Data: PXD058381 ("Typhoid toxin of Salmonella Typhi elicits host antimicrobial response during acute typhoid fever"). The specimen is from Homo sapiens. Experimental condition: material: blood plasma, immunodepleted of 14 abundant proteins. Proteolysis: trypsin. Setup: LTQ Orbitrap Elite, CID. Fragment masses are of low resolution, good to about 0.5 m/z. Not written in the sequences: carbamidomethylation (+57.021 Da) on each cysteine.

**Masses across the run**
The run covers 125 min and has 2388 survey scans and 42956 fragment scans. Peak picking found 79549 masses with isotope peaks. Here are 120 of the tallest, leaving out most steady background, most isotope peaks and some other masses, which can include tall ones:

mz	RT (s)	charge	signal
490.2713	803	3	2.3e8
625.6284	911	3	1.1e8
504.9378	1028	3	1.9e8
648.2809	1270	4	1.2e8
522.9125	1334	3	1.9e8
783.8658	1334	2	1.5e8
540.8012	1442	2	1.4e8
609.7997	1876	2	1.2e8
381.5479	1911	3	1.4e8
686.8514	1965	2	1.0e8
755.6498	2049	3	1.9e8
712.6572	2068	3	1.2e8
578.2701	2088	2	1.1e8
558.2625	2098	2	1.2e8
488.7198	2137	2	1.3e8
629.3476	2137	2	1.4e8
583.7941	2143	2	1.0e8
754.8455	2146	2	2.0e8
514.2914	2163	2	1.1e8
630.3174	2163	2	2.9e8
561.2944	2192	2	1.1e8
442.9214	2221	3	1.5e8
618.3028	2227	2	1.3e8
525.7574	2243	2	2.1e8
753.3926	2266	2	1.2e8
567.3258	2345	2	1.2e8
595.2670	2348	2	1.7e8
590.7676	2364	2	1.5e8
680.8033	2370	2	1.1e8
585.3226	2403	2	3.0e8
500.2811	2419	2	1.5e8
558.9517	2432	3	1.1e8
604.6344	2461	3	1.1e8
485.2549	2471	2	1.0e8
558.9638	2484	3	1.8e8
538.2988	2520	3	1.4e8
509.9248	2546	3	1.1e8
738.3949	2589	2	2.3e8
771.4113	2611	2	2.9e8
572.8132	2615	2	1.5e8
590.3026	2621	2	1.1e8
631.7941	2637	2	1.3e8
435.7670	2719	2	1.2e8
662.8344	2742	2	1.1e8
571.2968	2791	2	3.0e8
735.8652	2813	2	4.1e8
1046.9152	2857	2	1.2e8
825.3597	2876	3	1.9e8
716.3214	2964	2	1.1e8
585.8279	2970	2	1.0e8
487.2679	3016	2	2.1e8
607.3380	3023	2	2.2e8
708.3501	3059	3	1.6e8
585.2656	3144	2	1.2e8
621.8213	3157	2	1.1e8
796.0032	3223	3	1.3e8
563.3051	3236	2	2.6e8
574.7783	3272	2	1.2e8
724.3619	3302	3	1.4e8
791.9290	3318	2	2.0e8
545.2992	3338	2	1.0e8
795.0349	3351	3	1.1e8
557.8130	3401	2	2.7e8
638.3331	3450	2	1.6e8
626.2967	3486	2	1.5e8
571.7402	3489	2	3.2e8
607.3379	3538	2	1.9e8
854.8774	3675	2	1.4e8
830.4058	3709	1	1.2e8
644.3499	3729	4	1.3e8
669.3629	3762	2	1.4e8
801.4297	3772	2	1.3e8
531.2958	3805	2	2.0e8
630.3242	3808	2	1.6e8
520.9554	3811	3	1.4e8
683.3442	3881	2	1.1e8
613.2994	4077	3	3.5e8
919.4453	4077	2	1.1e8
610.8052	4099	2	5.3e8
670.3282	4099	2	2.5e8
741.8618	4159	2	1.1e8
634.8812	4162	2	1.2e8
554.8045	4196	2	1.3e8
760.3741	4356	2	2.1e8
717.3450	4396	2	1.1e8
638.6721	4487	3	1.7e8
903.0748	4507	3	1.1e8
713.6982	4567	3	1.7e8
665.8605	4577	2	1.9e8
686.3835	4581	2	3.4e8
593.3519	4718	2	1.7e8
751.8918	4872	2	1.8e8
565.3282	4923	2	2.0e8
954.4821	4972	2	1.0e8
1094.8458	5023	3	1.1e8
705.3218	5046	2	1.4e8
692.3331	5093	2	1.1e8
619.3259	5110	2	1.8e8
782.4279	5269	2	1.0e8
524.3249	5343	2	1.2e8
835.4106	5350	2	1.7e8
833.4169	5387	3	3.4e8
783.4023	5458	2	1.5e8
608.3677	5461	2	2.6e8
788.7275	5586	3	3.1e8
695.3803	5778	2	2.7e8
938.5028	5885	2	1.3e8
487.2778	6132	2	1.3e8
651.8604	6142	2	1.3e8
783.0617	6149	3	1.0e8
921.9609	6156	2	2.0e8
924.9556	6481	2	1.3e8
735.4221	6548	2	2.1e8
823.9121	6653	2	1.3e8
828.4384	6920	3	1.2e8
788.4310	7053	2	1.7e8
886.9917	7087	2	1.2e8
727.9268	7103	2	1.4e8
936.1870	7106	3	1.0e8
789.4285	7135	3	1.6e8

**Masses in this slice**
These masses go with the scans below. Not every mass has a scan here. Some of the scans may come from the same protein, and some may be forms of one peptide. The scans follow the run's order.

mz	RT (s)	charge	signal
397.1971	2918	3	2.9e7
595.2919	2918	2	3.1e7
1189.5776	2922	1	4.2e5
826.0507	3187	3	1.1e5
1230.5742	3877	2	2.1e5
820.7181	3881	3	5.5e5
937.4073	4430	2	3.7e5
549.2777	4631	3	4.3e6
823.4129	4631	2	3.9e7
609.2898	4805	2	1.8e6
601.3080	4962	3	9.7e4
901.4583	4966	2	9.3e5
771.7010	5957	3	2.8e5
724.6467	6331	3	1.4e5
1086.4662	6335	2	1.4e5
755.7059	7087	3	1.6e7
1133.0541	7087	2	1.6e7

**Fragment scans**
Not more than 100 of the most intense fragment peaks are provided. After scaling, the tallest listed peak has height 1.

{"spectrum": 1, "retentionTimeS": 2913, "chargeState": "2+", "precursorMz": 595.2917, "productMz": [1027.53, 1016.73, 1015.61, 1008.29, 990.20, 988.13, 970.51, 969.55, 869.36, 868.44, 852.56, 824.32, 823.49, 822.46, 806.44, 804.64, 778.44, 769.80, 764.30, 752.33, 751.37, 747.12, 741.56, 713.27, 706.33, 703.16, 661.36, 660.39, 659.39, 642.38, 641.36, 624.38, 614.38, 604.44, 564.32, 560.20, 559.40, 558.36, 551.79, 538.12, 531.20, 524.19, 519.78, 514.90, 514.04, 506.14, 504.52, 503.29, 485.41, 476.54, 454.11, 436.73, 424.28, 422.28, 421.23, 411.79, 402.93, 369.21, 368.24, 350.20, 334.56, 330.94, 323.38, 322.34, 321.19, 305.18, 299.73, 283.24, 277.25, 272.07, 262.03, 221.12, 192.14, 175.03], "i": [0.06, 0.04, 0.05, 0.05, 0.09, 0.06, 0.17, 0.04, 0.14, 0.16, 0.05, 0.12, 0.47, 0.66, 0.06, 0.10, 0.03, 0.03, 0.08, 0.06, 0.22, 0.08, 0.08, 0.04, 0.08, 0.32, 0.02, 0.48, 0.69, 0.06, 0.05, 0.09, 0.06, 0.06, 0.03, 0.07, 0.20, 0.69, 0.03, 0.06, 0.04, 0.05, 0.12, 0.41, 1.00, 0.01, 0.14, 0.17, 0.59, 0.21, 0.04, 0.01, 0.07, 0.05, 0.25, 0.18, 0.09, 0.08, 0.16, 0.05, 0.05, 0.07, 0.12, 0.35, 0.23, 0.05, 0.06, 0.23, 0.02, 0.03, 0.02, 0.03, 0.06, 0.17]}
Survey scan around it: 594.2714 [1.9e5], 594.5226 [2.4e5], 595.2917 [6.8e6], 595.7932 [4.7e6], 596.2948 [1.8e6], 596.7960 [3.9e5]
First choice: YGFYTHVFR [99%]
Fragment assignments: 175.03 = y1, 221.12 = b2, 305.18 = y2-NH3, 321.19 = y5-H2O++, 322.34 = y2, 350.20 = b3-H2O, 368.24 = b3, 402.93 = y6-H2O++, 411.79 = y6++, 421.23 = y3, 422.28 = y3 isotope, 485.41 = y7++, 503.29 = a4, 514.04 = y8++, 531.20 = b4, 558.36 = y4, 559.40 = y4 isotope, 614.38 = b5-H2O, 641.36 = y5-H2O, 642.38 = y5-NH3, 659.39 = y5, 751.37 = b6-H2O, 752.33 = b6-H2O isotope, 822.46 = y6, 868.44 = b7, 969.55 = y7, 1015.61 = b8, 1016.73 = b8 isotope

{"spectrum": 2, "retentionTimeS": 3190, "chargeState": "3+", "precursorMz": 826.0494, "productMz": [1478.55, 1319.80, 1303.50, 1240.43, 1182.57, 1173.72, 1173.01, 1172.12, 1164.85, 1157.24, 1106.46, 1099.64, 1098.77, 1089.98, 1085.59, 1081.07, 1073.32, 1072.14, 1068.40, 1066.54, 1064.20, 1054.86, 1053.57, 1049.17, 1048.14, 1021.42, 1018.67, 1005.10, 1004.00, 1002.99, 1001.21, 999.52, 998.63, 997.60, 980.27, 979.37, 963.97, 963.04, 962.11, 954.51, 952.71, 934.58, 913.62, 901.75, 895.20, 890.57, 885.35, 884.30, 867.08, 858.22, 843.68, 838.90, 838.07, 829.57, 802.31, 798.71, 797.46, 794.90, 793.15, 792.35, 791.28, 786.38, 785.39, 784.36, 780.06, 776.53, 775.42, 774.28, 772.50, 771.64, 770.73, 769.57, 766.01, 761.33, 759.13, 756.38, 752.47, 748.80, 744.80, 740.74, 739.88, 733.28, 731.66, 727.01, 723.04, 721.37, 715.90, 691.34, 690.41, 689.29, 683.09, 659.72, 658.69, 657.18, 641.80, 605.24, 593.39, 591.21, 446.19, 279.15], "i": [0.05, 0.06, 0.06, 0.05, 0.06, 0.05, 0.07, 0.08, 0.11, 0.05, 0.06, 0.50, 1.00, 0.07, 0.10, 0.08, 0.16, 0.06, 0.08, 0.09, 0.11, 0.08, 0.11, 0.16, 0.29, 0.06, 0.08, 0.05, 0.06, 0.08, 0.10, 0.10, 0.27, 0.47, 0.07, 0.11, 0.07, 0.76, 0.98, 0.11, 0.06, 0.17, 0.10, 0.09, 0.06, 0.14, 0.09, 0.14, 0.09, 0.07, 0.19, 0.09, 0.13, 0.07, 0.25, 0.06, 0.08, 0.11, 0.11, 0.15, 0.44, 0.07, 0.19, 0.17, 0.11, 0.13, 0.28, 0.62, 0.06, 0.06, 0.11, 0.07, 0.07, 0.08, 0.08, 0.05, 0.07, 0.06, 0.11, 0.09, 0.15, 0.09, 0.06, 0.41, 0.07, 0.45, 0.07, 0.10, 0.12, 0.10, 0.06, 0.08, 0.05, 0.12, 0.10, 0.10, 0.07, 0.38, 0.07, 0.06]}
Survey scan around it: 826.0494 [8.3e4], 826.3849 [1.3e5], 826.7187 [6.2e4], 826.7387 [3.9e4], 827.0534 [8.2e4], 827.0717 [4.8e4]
First choice: [Formyl]-RQECSIPVCGQDQVTVAM[Oxidation]TPR [85%] / RQECS[Formyl]IPVCGQDQVTVAM[Oxidation]TPR [5%]
The doubt is over which residue is modified.
Fragment assignments for the first candidate: 591.21 = y5, 659.72 = y12++, 689.29 = b5, 690.41 = y6, 739.88 = y13++, 774.28 = a6 or y7-NH3, 784.36 = b6-H2O, 791.28 = y7, 792.35 = y7 isotope, 802.31 = b6, 838.07 = y15++, 843.68 = b14++, 890.57 = y8, 934.58 = b16-H2O++, 979.37 = b17++, 1478.55 = y13

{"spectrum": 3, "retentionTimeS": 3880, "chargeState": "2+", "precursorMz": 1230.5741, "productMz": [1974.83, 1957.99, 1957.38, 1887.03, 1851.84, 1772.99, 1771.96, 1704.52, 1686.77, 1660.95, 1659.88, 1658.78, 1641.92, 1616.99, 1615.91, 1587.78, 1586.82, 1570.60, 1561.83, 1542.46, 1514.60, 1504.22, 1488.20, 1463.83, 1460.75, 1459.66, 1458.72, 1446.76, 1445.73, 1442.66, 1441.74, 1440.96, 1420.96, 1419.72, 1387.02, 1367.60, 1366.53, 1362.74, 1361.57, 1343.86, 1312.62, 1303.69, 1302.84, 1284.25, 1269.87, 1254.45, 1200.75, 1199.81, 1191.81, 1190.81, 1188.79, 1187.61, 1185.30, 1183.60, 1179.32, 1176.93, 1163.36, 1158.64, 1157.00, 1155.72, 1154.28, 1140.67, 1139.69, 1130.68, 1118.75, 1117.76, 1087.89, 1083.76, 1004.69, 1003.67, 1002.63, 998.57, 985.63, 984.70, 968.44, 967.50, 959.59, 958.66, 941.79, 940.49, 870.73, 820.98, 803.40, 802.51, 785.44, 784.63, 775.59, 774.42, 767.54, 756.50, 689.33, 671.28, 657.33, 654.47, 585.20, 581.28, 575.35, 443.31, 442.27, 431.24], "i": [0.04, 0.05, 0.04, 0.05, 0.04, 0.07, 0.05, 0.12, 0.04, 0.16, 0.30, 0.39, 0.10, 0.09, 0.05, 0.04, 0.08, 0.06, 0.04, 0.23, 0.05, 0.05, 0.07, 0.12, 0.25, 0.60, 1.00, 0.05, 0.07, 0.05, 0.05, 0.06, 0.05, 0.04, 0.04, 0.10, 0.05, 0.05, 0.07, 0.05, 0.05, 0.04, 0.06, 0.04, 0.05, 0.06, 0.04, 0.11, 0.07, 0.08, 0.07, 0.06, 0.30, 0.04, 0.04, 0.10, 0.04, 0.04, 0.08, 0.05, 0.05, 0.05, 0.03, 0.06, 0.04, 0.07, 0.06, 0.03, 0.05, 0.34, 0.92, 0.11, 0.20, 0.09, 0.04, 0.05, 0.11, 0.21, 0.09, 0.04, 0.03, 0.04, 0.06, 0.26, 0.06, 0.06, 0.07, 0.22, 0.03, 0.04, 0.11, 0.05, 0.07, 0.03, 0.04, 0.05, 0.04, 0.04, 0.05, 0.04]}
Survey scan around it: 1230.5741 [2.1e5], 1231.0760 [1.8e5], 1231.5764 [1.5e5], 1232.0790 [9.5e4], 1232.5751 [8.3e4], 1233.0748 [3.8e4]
Against scan 2, the neutral mass is about 15.99 Da lighter. Shared peaks include that scan's b5 and b6. Moved by the same mass: scan 2's y5 to 575.35.
First choice: [Formyl]-RQECSIPVCGQDQVTVAMTPR [85%] / other [15%]
Fragment assignments: 442.27 = b3, 575.35 = y5, 585.20 = b4-NH3, 657.33 = y6-NH3, 671.28 = b5-H2O, 689.33 = b5, 774.42 = a6, 785.44 = b6-NH3, 802.51 = b6, 803.40 = b6 isotope, 984.70 = y9-H2O, 985.63 = y9-NH3, 998.57 = b8, 1002.63 = y9, 1003.67 = y9 isotope, 1117.76 = y10, 1118.75 = y10 isotope, 1130.68 = a9, 1140.67 = b9-H2O, 1158.64 = b9, 1187.61 = a10, 1302.84 = y12, 1303.69 = y12 isotope, 1445.73 = y13-NH3, 1446.76 = y13-NH3 isotope, 1458.72 = b12, 1459.66 = b12 isotope, 1561.83 = y14, 1586.82 = b13, 1587.78 = b13 isotope, 1641.92 = y15-NH3, 1658.78 = y15, 1659.88 = y15 isotope, 1771.96 = y16, 1772.99 = y16 isotope

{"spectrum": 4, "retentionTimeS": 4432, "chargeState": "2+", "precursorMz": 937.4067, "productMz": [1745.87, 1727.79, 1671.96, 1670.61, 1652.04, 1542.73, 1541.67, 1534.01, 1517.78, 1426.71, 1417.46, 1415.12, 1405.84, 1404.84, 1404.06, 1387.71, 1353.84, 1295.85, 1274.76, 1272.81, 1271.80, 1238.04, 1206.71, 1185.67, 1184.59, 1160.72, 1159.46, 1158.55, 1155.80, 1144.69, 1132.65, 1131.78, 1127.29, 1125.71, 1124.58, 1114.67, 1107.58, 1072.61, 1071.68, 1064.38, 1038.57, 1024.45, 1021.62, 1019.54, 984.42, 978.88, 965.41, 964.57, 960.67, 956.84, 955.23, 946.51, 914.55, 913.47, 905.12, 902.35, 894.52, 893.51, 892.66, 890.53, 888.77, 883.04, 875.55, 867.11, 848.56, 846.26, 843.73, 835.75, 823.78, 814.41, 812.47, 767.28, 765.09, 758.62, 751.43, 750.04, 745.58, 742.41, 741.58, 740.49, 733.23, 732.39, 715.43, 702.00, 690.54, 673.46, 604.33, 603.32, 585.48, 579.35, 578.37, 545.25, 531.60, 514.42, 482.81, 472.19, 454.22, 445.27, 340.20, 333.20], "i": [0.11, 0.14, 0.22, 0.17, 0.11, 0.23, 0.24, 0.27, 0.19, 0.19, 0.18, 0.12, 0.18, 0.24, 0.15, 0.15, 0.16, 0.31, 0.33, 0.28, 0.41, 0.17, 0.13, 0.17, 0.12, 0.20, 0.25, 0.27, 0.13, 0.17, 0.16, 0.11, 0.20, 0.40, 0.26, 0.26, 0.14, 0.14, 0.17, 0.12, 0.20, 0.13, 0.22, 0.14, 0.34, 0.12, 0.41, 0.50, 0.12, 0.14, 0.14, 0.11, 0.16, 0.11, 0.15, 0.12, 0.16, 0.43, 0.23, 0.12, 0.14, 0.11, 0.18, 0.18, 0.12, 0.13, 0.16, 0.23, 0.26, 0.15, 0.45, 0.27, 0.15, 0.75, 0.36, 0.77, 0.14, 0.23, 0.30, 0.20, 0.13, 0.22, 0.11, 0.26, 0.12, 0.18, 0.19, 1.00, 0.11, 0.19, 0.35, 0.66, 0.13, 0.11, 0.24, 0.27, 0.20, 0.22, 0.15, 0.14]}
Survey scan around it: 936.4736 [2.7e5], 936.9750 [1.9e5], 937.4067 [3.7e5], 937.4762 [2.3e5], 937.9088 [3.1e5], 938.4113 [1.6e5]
First choice: [Formyl]-ITDNMFCAGYKPDEGK [90%]
Fragment assignments: 333.20 = y3, 340.20 = b3-H2O, 454.22 = b4-H2O, 472.19 = b4, 482.81 = y9++, 545.25 = y5, 603.32 = b5, 604.33 = b5 isotope, 673.46 = y6, 702.00 = y12++, 732.39 = b6-H2O, 750.04 = y13-H2O++ or b6, 867.11 = y15++, 893.51 = y8, 894.52 = y8 isotope, 946.51 = y9-H2O, 964.57 = y9, 1038.57 = b9, 1107.58 = y10-NH3, 1124.58 = y10, 1184.59 = b10-NH3, 1271.80 = y11, 1272.81 = y11 isotope, 1426.71 = b12, 1541.67 = b13, 1542.73 = b13 isotope, 1670.61 = b14, 1727.79 = b15

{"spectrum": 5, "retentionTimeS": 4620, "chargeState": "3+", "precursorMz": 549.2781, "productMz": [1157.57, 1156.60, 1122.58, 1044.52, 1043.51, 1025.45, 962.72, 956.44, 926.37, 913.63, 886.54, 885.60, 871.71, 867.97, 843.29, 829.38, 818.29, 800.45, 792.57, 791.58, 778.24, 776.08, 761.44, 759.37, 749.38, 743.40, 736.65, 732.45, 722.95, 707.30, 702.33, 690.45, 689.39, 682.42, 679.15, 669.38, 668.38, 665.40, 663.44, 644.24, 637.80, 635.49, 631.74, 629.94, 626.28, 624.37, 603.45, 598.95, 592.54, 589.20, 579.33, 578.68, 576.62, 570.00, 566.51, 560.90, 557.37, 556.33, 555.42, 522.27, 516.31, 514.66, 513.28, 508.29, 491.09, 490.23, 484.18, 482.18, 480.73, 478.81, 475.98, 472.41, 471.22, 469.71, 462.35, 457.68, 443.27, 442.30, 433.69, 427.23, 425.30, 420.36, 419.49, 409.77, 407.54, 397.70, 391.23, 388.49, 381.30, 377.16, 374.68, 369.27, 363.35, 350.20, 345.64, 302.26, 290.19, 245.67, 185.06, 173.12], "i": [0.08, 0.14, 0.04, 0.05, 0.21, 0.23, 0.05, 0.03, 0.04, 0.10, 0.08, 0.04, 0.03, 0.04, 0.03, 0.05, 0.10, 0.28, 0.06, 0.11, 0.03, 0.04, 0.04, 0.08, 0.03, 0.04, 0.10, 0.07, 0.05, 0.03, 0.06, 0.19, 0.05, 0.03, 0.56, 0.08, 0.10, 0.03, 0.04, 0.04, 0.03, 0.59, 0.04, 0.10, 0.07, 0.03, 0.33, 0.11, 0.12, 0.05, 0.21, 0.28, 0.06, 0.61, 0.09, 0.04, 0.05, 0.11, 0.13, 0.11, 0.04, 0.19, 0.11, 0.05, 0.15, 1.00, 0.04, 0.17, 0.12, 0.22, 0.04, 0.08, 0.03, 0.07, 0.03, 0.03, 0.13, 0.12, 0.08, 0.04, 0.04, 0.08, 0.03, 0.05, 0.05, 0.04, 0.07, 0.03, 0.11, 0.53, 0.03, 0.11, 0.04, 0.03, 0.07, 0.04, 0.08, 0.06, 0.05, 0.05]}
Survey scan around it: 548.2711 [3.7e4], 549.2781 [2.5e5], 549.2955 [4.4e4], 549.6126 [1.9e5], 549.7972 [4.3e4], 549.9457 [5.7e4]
First choice: SPQELLCGASLISDR [99%]
Fragment assignments: 185.06 = b2, 290.19 = y2, 377.16 = y3, 381.30 = y7++, 409.77 = y8++, 442.30 = b4, 443.27 = b8++, 478.81 = b9++, 480.73 = y9-H2O++, 490.23 = y4, 491.09 = y4 isotope, 513.28 = b10-H2O++, 522.27 = b10++, 555.42 = b5, 570.00 = b11-H2O++, 578.68 = b11++, 603.45 = y5, 635.49 = b12++, 668.38 = b6, 679.15 = b13++, 690.45 = y6, 736.65 = b14++, 761.44 = y7, 818.29 = y8, 885.60 = b8, 956.44 = b9, 1025.45 = b10-H2O, 1043.51 = b10, 1044.52 = b10 isotope, 1156.60 = b11, 1157.57 = b11 isotope

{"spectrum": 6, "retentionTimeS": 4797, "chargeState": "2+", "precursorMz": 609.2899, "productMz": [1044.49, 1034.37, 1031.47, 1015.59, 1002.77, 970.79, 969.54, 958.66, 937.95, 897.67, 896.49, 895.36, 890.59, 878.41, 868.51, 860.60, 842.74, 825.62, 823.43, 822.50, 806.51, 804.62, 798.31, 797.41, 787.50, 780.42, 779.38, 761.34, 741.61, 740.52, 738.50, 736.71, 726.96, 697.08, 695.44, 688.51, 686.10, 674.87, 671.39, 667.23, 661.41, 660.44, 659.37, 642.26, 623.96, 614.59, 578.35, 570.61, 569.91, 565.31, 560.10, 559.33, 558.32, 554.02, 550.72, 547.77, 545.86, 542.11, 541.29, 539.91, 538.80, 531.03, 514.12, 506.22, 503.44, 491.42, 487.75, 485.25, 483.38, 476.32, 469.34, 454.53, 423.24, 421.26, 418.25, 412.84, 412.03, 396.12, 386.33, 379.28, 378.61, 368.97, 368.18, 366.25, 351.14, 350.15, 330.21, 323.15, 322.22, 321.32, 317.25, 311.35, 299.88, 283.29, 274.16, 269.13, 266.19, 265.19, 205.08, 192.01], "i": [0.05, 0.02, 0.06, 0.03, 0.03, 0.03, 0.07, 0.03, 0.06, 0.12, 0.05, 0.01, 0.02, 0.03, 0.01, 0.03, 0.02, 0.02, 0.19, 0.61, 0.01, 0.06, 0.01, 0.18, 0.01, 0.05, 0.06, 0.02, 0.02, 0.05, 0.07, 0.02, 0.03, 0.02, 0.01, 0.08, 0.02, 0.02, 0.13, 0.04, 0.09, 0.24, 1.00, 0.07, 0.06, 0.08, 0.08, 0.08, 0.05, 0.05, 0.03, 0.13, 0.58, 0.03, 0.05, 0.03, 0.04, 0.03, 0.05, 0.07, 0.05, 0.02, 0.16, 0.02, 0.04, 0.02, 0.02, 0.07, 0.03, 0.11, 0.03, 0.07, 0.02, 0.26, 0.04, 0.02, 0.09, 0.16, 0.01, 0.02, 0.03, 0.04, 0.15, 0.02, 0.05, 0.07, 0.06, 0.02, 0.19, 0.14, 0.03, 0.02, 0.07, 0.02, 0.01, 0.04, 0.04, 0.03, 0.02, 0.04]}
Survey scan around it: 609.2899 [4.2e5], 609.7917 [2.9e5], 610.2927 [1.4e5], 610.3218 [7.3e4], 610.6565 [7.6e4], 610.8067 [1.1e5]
Compared with scan 1, this peptide measures about 28.00 Da heavier. The peaks in common include that scan's y2, y3, y4, y5, y6, y6++, y7 and y8++. Moved by the same mass: that scan's b3 to 396.12, b7 to 896.49.
First choice: [Formyl]-YGFYTHVFR [90%]
Fragment assignments: 192.01 = b1, 321.32 = y5-H2O++, 322.22 = y2, 368.18 = a3, 396.12 = b3, 412.03 = y6++, 421.26 = y3, 476.32 = y7-H2O++, 514.12 = y8++, 558.32 = y4, 642.26 = b5-H2O, 659.37 = y5, 660.44 = y5 isotope, 779.38 = b6-H2O, 797.41 = b6, 798.31 = b6 isotope, 822.50 = y6, 823.43 = y6 isotope, 878.41 = b7-H2O, 896.49 = b7, 969.54 = y7

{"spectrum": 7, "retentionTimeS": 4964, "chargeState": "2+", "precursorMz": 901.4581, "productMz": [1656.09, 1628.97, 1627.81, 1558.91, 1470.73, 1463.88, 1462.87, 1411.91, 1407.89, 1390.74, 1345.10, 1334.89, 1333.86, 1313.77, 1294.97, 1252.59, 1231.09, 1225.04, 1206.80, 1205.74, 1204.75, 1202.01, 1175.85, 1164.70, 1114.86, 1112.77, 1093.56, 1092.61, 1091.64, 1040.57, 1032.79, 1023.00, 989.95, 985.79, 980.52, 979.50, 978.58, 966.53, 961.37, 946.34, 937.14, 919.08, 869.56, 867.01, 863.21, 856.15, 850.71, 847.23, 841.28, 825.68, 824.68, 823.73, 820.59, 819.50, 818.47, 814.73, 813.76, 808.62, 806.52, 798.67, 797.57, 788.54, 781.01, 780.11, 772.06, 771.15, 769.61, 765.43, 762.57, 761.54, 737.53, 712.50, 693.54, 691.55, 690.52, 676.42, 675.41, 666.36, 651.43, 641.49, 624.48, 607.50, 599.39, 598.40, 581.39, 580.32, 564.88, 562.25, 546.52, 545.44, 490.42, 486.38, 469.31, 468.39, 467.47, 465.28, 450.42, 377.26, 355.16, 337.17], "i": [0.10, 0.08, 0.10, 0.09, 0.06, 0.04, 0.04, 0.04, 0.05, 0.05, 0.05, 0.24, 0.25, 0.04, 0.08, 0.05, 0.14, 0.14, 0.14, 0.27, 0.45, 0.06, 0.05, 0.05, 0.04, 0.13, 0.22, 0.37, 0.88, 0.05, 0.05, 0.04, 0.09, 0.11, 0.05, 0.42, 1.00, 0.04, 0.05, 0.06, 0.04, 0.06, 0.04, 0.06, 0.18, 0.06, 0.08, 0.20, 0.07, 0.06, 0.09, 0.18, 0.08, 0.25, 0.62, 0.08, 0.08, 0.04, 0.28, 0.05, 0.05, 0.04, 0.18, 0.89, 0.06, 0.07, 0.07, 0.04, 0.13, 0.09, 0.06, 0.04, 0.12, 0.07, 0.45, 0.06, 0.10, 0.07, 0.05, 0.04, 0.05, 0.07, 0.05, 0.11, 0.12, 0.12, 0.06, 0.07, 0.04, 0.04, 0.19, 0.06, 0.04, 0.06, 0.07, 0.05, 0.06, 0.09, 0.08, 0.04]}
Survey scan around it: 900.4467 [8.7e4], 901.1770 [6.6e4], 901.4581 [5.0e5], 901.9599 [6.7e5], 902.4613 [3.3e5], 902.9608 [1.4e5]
Relative to scan 5, this peptide measures about 156.09 Da heavier. Shared peaks include scan 5's y3, y4, y6, y7 and y8. Shifted by that mass: that scan's b4 to 598.40 (b5 here), b9 to 1112.77 (b10 here).
First choice: [Formyl]-KSPQELLCGASLISDR [85%] / other [15%]
Fragment assignments: 377.26 = y3, 469.31 = b4, 490.42 = y4, 546.52 = y10++, 580.32 = b5-H2O, 581.39 = b5-NH3, 598.40 = b5, 599.39 = b5 isotope, 690.52 = y6, 691.55 = y6 isotope, 693.54 = b6-H2O, 761.54 = y7, 780.11 = y14++, 806.52 = b7-H2O, 818.47 = y8, 819.50 = y8 isotope, 823.73 = y15++, 966.53 = b8-H2O, 978.58 = y9, 979.50 = y9 isotope, 1091.64 = y10, 1092.61 = y10 isotope, 1112.77 = b10, 1204.75 = y11, 1205.74 = y11 isotope, 1333.86 = y12, 1334.89 = y12 isotope, 1407.89 = b13-H2O, 1558.91 = y14

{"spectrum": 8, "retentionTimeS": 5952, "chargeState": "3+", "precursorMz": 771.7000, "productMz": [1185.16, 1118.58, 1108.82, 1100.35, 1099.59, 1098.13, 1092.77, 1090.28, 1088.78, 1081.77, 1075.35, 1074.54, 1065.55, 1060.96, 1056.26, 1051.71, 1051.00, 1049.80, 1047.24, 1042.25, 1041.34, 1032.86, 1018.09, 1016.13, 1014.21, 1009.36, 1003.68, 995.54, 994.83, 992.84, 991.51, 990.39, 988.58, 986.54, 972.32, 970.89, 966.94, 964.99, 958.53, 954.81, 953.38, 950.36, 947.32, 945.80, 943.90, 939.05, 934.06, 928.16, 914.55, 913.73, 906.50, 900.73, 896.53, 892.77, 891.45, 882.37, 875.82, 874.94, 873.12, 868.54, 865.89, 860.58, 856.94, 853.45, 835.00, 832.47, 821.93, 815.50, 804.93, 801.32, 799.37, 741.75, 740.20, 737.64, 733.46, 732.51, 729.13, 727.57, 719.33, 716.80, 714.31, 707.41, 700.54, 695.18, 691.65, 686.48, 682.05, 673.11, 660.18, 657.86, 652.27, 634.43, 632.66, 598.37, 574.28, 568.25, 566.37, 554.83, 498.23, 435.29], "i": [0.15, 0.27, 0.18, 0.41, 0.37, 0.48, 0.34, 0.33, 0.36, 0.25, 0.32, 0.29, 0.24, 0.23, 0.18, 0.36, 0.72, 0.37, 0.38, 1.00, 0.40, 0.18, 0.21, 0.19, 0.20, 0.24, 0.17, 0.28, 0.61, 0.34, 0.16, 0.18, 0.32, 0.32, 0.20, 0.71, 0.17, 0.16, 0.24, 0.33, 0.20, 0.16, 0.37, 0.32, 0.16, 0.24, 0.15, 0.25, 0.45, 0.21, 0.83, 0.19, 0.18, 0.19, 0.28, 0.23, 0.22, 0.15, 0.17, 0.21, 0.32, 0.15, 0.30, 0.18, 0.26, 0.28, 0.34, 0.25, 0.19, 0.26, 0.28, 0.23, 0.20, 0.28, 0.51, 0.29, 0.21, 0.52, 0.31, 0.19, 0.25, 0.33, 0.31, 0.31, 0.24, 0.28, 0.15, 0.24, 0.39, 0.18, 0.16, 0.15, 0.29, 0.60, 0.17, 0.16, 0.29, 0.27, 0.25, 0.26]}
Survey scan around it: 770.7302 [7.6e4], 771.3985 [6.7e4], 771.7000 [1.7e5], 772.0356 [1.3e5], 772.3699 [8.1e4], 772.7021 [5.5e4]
First choice: IVEGSDAEIGM[Oxidation]SPW[Dioxidation]QVMLFR [80%] / IVEGSDAEIGM[Oxidation]SPWQVM[Dioxidation]LFR [10%]
The doubt is over which residue is modified.
Fragment assignments for the first candidate: 435.29 = y3, 566.37 = y4, 700.54 = y11++, 801.32 = b8, 856.94 = y14++, 914.55 = y15++ or b9, 986.54 = y17++, 1051.00 = y18++, 1118.58 = b11

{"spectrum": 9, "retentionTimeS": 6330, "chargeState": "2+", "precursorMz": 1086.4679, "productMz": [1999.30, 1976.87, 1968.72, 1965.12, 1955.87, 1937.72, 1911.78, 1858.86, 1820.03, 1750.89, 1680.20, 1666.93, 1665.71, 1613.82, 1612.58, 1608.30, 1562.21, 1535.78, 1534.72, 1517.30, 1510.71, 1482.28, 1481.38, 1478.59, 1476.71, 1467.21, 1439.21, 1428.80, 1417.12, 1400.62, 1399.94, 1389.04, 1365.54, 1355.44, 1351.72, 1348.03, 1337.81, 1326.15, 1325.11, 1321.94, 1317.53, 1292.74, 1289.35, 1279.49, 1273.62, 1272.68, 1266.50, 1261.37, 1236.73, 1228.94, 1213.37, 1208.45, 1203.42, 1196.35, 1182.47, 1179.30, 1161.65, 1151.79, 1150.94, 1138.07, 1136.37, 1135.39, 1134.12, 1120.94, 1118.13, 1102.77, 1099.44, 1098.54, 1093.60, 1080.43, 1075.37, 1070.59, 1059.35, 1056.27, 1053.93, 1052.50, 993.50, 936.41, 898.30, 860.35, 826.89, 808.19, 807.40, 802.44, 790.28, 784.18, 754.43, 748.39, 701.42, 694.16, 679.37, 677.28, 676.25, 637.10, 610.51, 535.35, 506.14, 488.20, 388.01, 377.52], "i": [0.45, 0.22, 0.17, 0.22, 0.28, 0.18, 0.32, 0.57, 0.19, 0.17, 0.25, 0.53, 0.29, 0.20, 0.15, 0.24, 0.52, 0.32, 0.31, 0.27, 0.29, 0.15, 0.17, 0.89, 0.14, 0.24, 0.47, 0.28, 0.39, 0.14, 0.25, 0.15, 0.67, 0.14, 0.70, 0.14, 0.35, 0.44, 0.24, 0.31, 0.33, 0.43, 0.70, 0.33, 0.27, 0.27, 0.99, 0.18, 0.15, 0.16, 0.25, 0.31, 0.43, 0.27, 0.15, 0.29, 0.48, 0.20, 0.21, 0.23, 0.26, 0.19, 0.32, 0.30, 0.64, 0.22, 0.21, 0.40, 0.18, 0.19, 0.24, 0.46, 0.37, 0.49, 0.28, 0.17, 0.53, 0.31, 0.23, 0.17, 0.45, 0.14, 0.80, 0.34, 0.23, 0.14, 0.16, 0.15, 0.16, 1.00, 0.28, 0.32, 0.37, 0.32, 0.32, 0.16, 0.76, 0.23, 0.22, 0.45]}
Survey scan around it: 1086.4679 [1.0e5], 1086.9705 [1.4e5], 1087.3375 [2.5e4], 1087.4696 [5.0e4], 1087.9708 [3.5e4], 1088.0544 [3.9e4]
First choice: [Formyl]-WYQMGIVSWGEGCDRDGK [90%]
Fragment assignments: 488.20 = b3-H2O, 506.14 = b3, 637.10 = b4, 676.25 = b5-H2O, 694.16 = b5, 790.28 = b6-NH3 or y7-NH3, 807.40 = y7 or b6, 936.41 = y8, 993.50 = y9 or b8, 1179.30 = y10 or b9, 1236.73 = b10, 1266.50 = y11, 1365.54 = y12, 1478.59 = y13, 1535.78 = y14, 1666.93 = y15, 1968.72 = b16

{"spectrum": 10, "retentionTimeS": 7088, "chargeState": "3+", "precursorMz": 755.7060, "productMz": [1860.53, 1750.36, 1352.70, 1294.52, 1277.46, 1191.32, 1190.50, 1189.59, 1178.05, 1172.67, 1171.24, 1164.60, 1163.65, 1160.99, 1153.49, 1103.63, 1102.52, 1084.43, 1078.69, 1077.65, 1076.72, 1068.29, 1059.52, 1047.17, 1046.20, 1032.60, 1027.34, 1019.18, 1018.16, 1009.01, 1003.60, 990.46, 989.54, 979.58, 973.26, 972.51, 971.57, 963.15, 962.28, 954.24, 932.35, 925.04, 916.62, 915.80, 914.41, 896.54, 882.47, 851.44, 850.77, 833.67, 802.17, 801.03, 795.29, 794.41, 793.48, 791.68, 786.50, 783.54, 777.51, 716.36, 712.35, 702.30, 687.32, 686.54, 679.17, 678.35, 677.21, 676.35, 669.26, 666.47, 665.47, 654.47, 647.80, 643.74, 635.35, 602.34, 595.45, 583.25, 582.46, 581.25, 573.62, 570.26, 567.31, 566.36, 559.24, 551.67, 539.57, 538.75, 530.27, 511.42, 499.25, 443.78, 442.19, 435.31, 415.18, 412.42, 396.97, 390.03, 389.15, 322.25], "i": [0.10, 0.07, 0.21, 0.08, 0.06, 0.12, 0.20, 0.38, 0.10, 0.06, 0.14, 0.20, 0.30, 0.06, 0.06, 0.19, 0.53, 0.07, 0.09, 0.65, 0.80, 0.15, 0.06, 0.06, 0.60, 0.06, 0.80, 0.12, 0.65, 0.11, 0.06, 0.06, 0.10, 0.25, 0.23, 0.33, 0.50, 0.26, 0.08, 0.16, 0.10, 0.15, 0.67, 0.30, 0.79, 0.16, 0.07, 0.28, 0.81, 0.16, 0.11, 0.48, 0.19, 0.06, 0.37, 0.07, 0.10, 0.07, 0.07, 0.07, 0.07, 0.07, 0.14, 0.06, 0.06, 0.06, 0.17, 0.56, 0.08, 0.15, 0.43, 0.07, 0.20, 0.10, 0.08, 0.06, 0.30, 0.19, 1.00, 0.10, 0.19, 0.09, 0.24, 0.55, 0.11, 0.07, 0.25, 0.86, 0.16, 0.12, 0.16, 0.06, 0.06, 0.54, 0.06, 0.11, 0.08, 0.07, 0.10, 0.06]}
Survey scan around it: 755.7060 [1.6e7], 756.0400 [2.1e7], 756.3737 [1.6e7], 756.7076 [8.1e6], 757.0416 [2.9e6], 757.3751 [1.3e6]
First choice: IVEGSDAEIGMSPWQVMLFR [99%]
Fragment assignments: 322.25 = y2, 435.31 = y3, 538.75 = y8++, 566.36 = y4, 567.31 = y4 isotope, 582.46 = y9++, 595.45 = b12++, 643.74 = b13++, 647.80 = y10++, 654.47 = b7-H2O, 665.47 = y5, 666.47 = y5 isotope, 676.35 = y11++, 783.54 = b8-H2O, 793.48 = y6, 794.41 = y6 isotope, 801.03 = b15++, 850.77 = b16++, 896.54 = b9-H2O, 914.41 = b9, 915.80 = b17++, 925.04 = y16-H2O++, 971.57 = b10, 979.58 = y7, 1018.16 = y18-H2O++, 1027.34 = y18++, 1046.20 = b19++, 1059.52 = y8-NH3, 1076.72 = y19++ or y8, 1102.52 = b11, 1103.63 = b11 isotope, 1163.65 = y9, 1164.60 = y9 isotope, 1189.59 = b12, 1190.50 = b12 isotope

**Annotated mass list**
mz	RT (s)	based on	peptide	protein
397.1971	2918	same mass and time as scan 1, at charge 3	YGFYTHVFR	F2
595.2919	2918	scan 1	YGFYTHVFR	F2
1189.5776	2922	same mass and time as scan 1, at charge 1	YGFYTHVFR	F2
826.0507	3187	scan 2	[Formyl]-RQECSIPVCGQDQVTVAM[Oxidation]TPR (site uncertain)	F2
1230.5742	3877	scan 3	[Formyl]-RQECSIPVCGQDQVTVAMTPR	F2
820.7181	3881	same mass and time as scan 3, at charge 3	[Formyl]-RQECSIPVCGQDQVTVAMTPR	F2
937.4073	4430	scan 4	[Formyl]-ITDNMFCAGYKPDEGK	F2
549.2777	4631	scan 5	SPQELLCGASLISDR	F2
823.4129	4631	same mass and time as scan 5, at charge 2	SPQELLCGASLISDR	F2
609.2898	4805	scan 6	[Formyl]-YGFYTHVFR	F2
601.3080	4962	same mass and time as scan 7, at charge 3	[Formyl]-KSPQELLCGASLISDR	F2
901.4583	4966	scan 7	[Formyl]-KSPQELLCGASLISDR	F2
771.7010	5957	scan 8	IVEGSDAEIGM[Oxidation]SPW[Dioxidation]QVMLFR (site uncertain)	F2
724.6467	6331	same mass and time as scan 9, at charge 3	[Formyl]-WYQMGIVSWGEGCDRDGK	F2
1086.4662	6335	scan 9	[Formyl]-WYQMGIVSWGEGCDRDGK	F2
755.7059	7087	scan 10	IVEGSDAEIGMSPWQVMLFR	F2
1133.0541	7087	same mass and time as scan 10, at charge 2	IVEGSDAEIGMSPWQVMLFR	F2

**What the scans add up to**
- Scans 1, 2, 3, 4, 5, 6, 7, 8, 9 and 10: 7 peptides of Prothrombin (F2, P00734). These scans cover residues 178-198, 364-399, 544-559 and 582-608 of its 622 residues.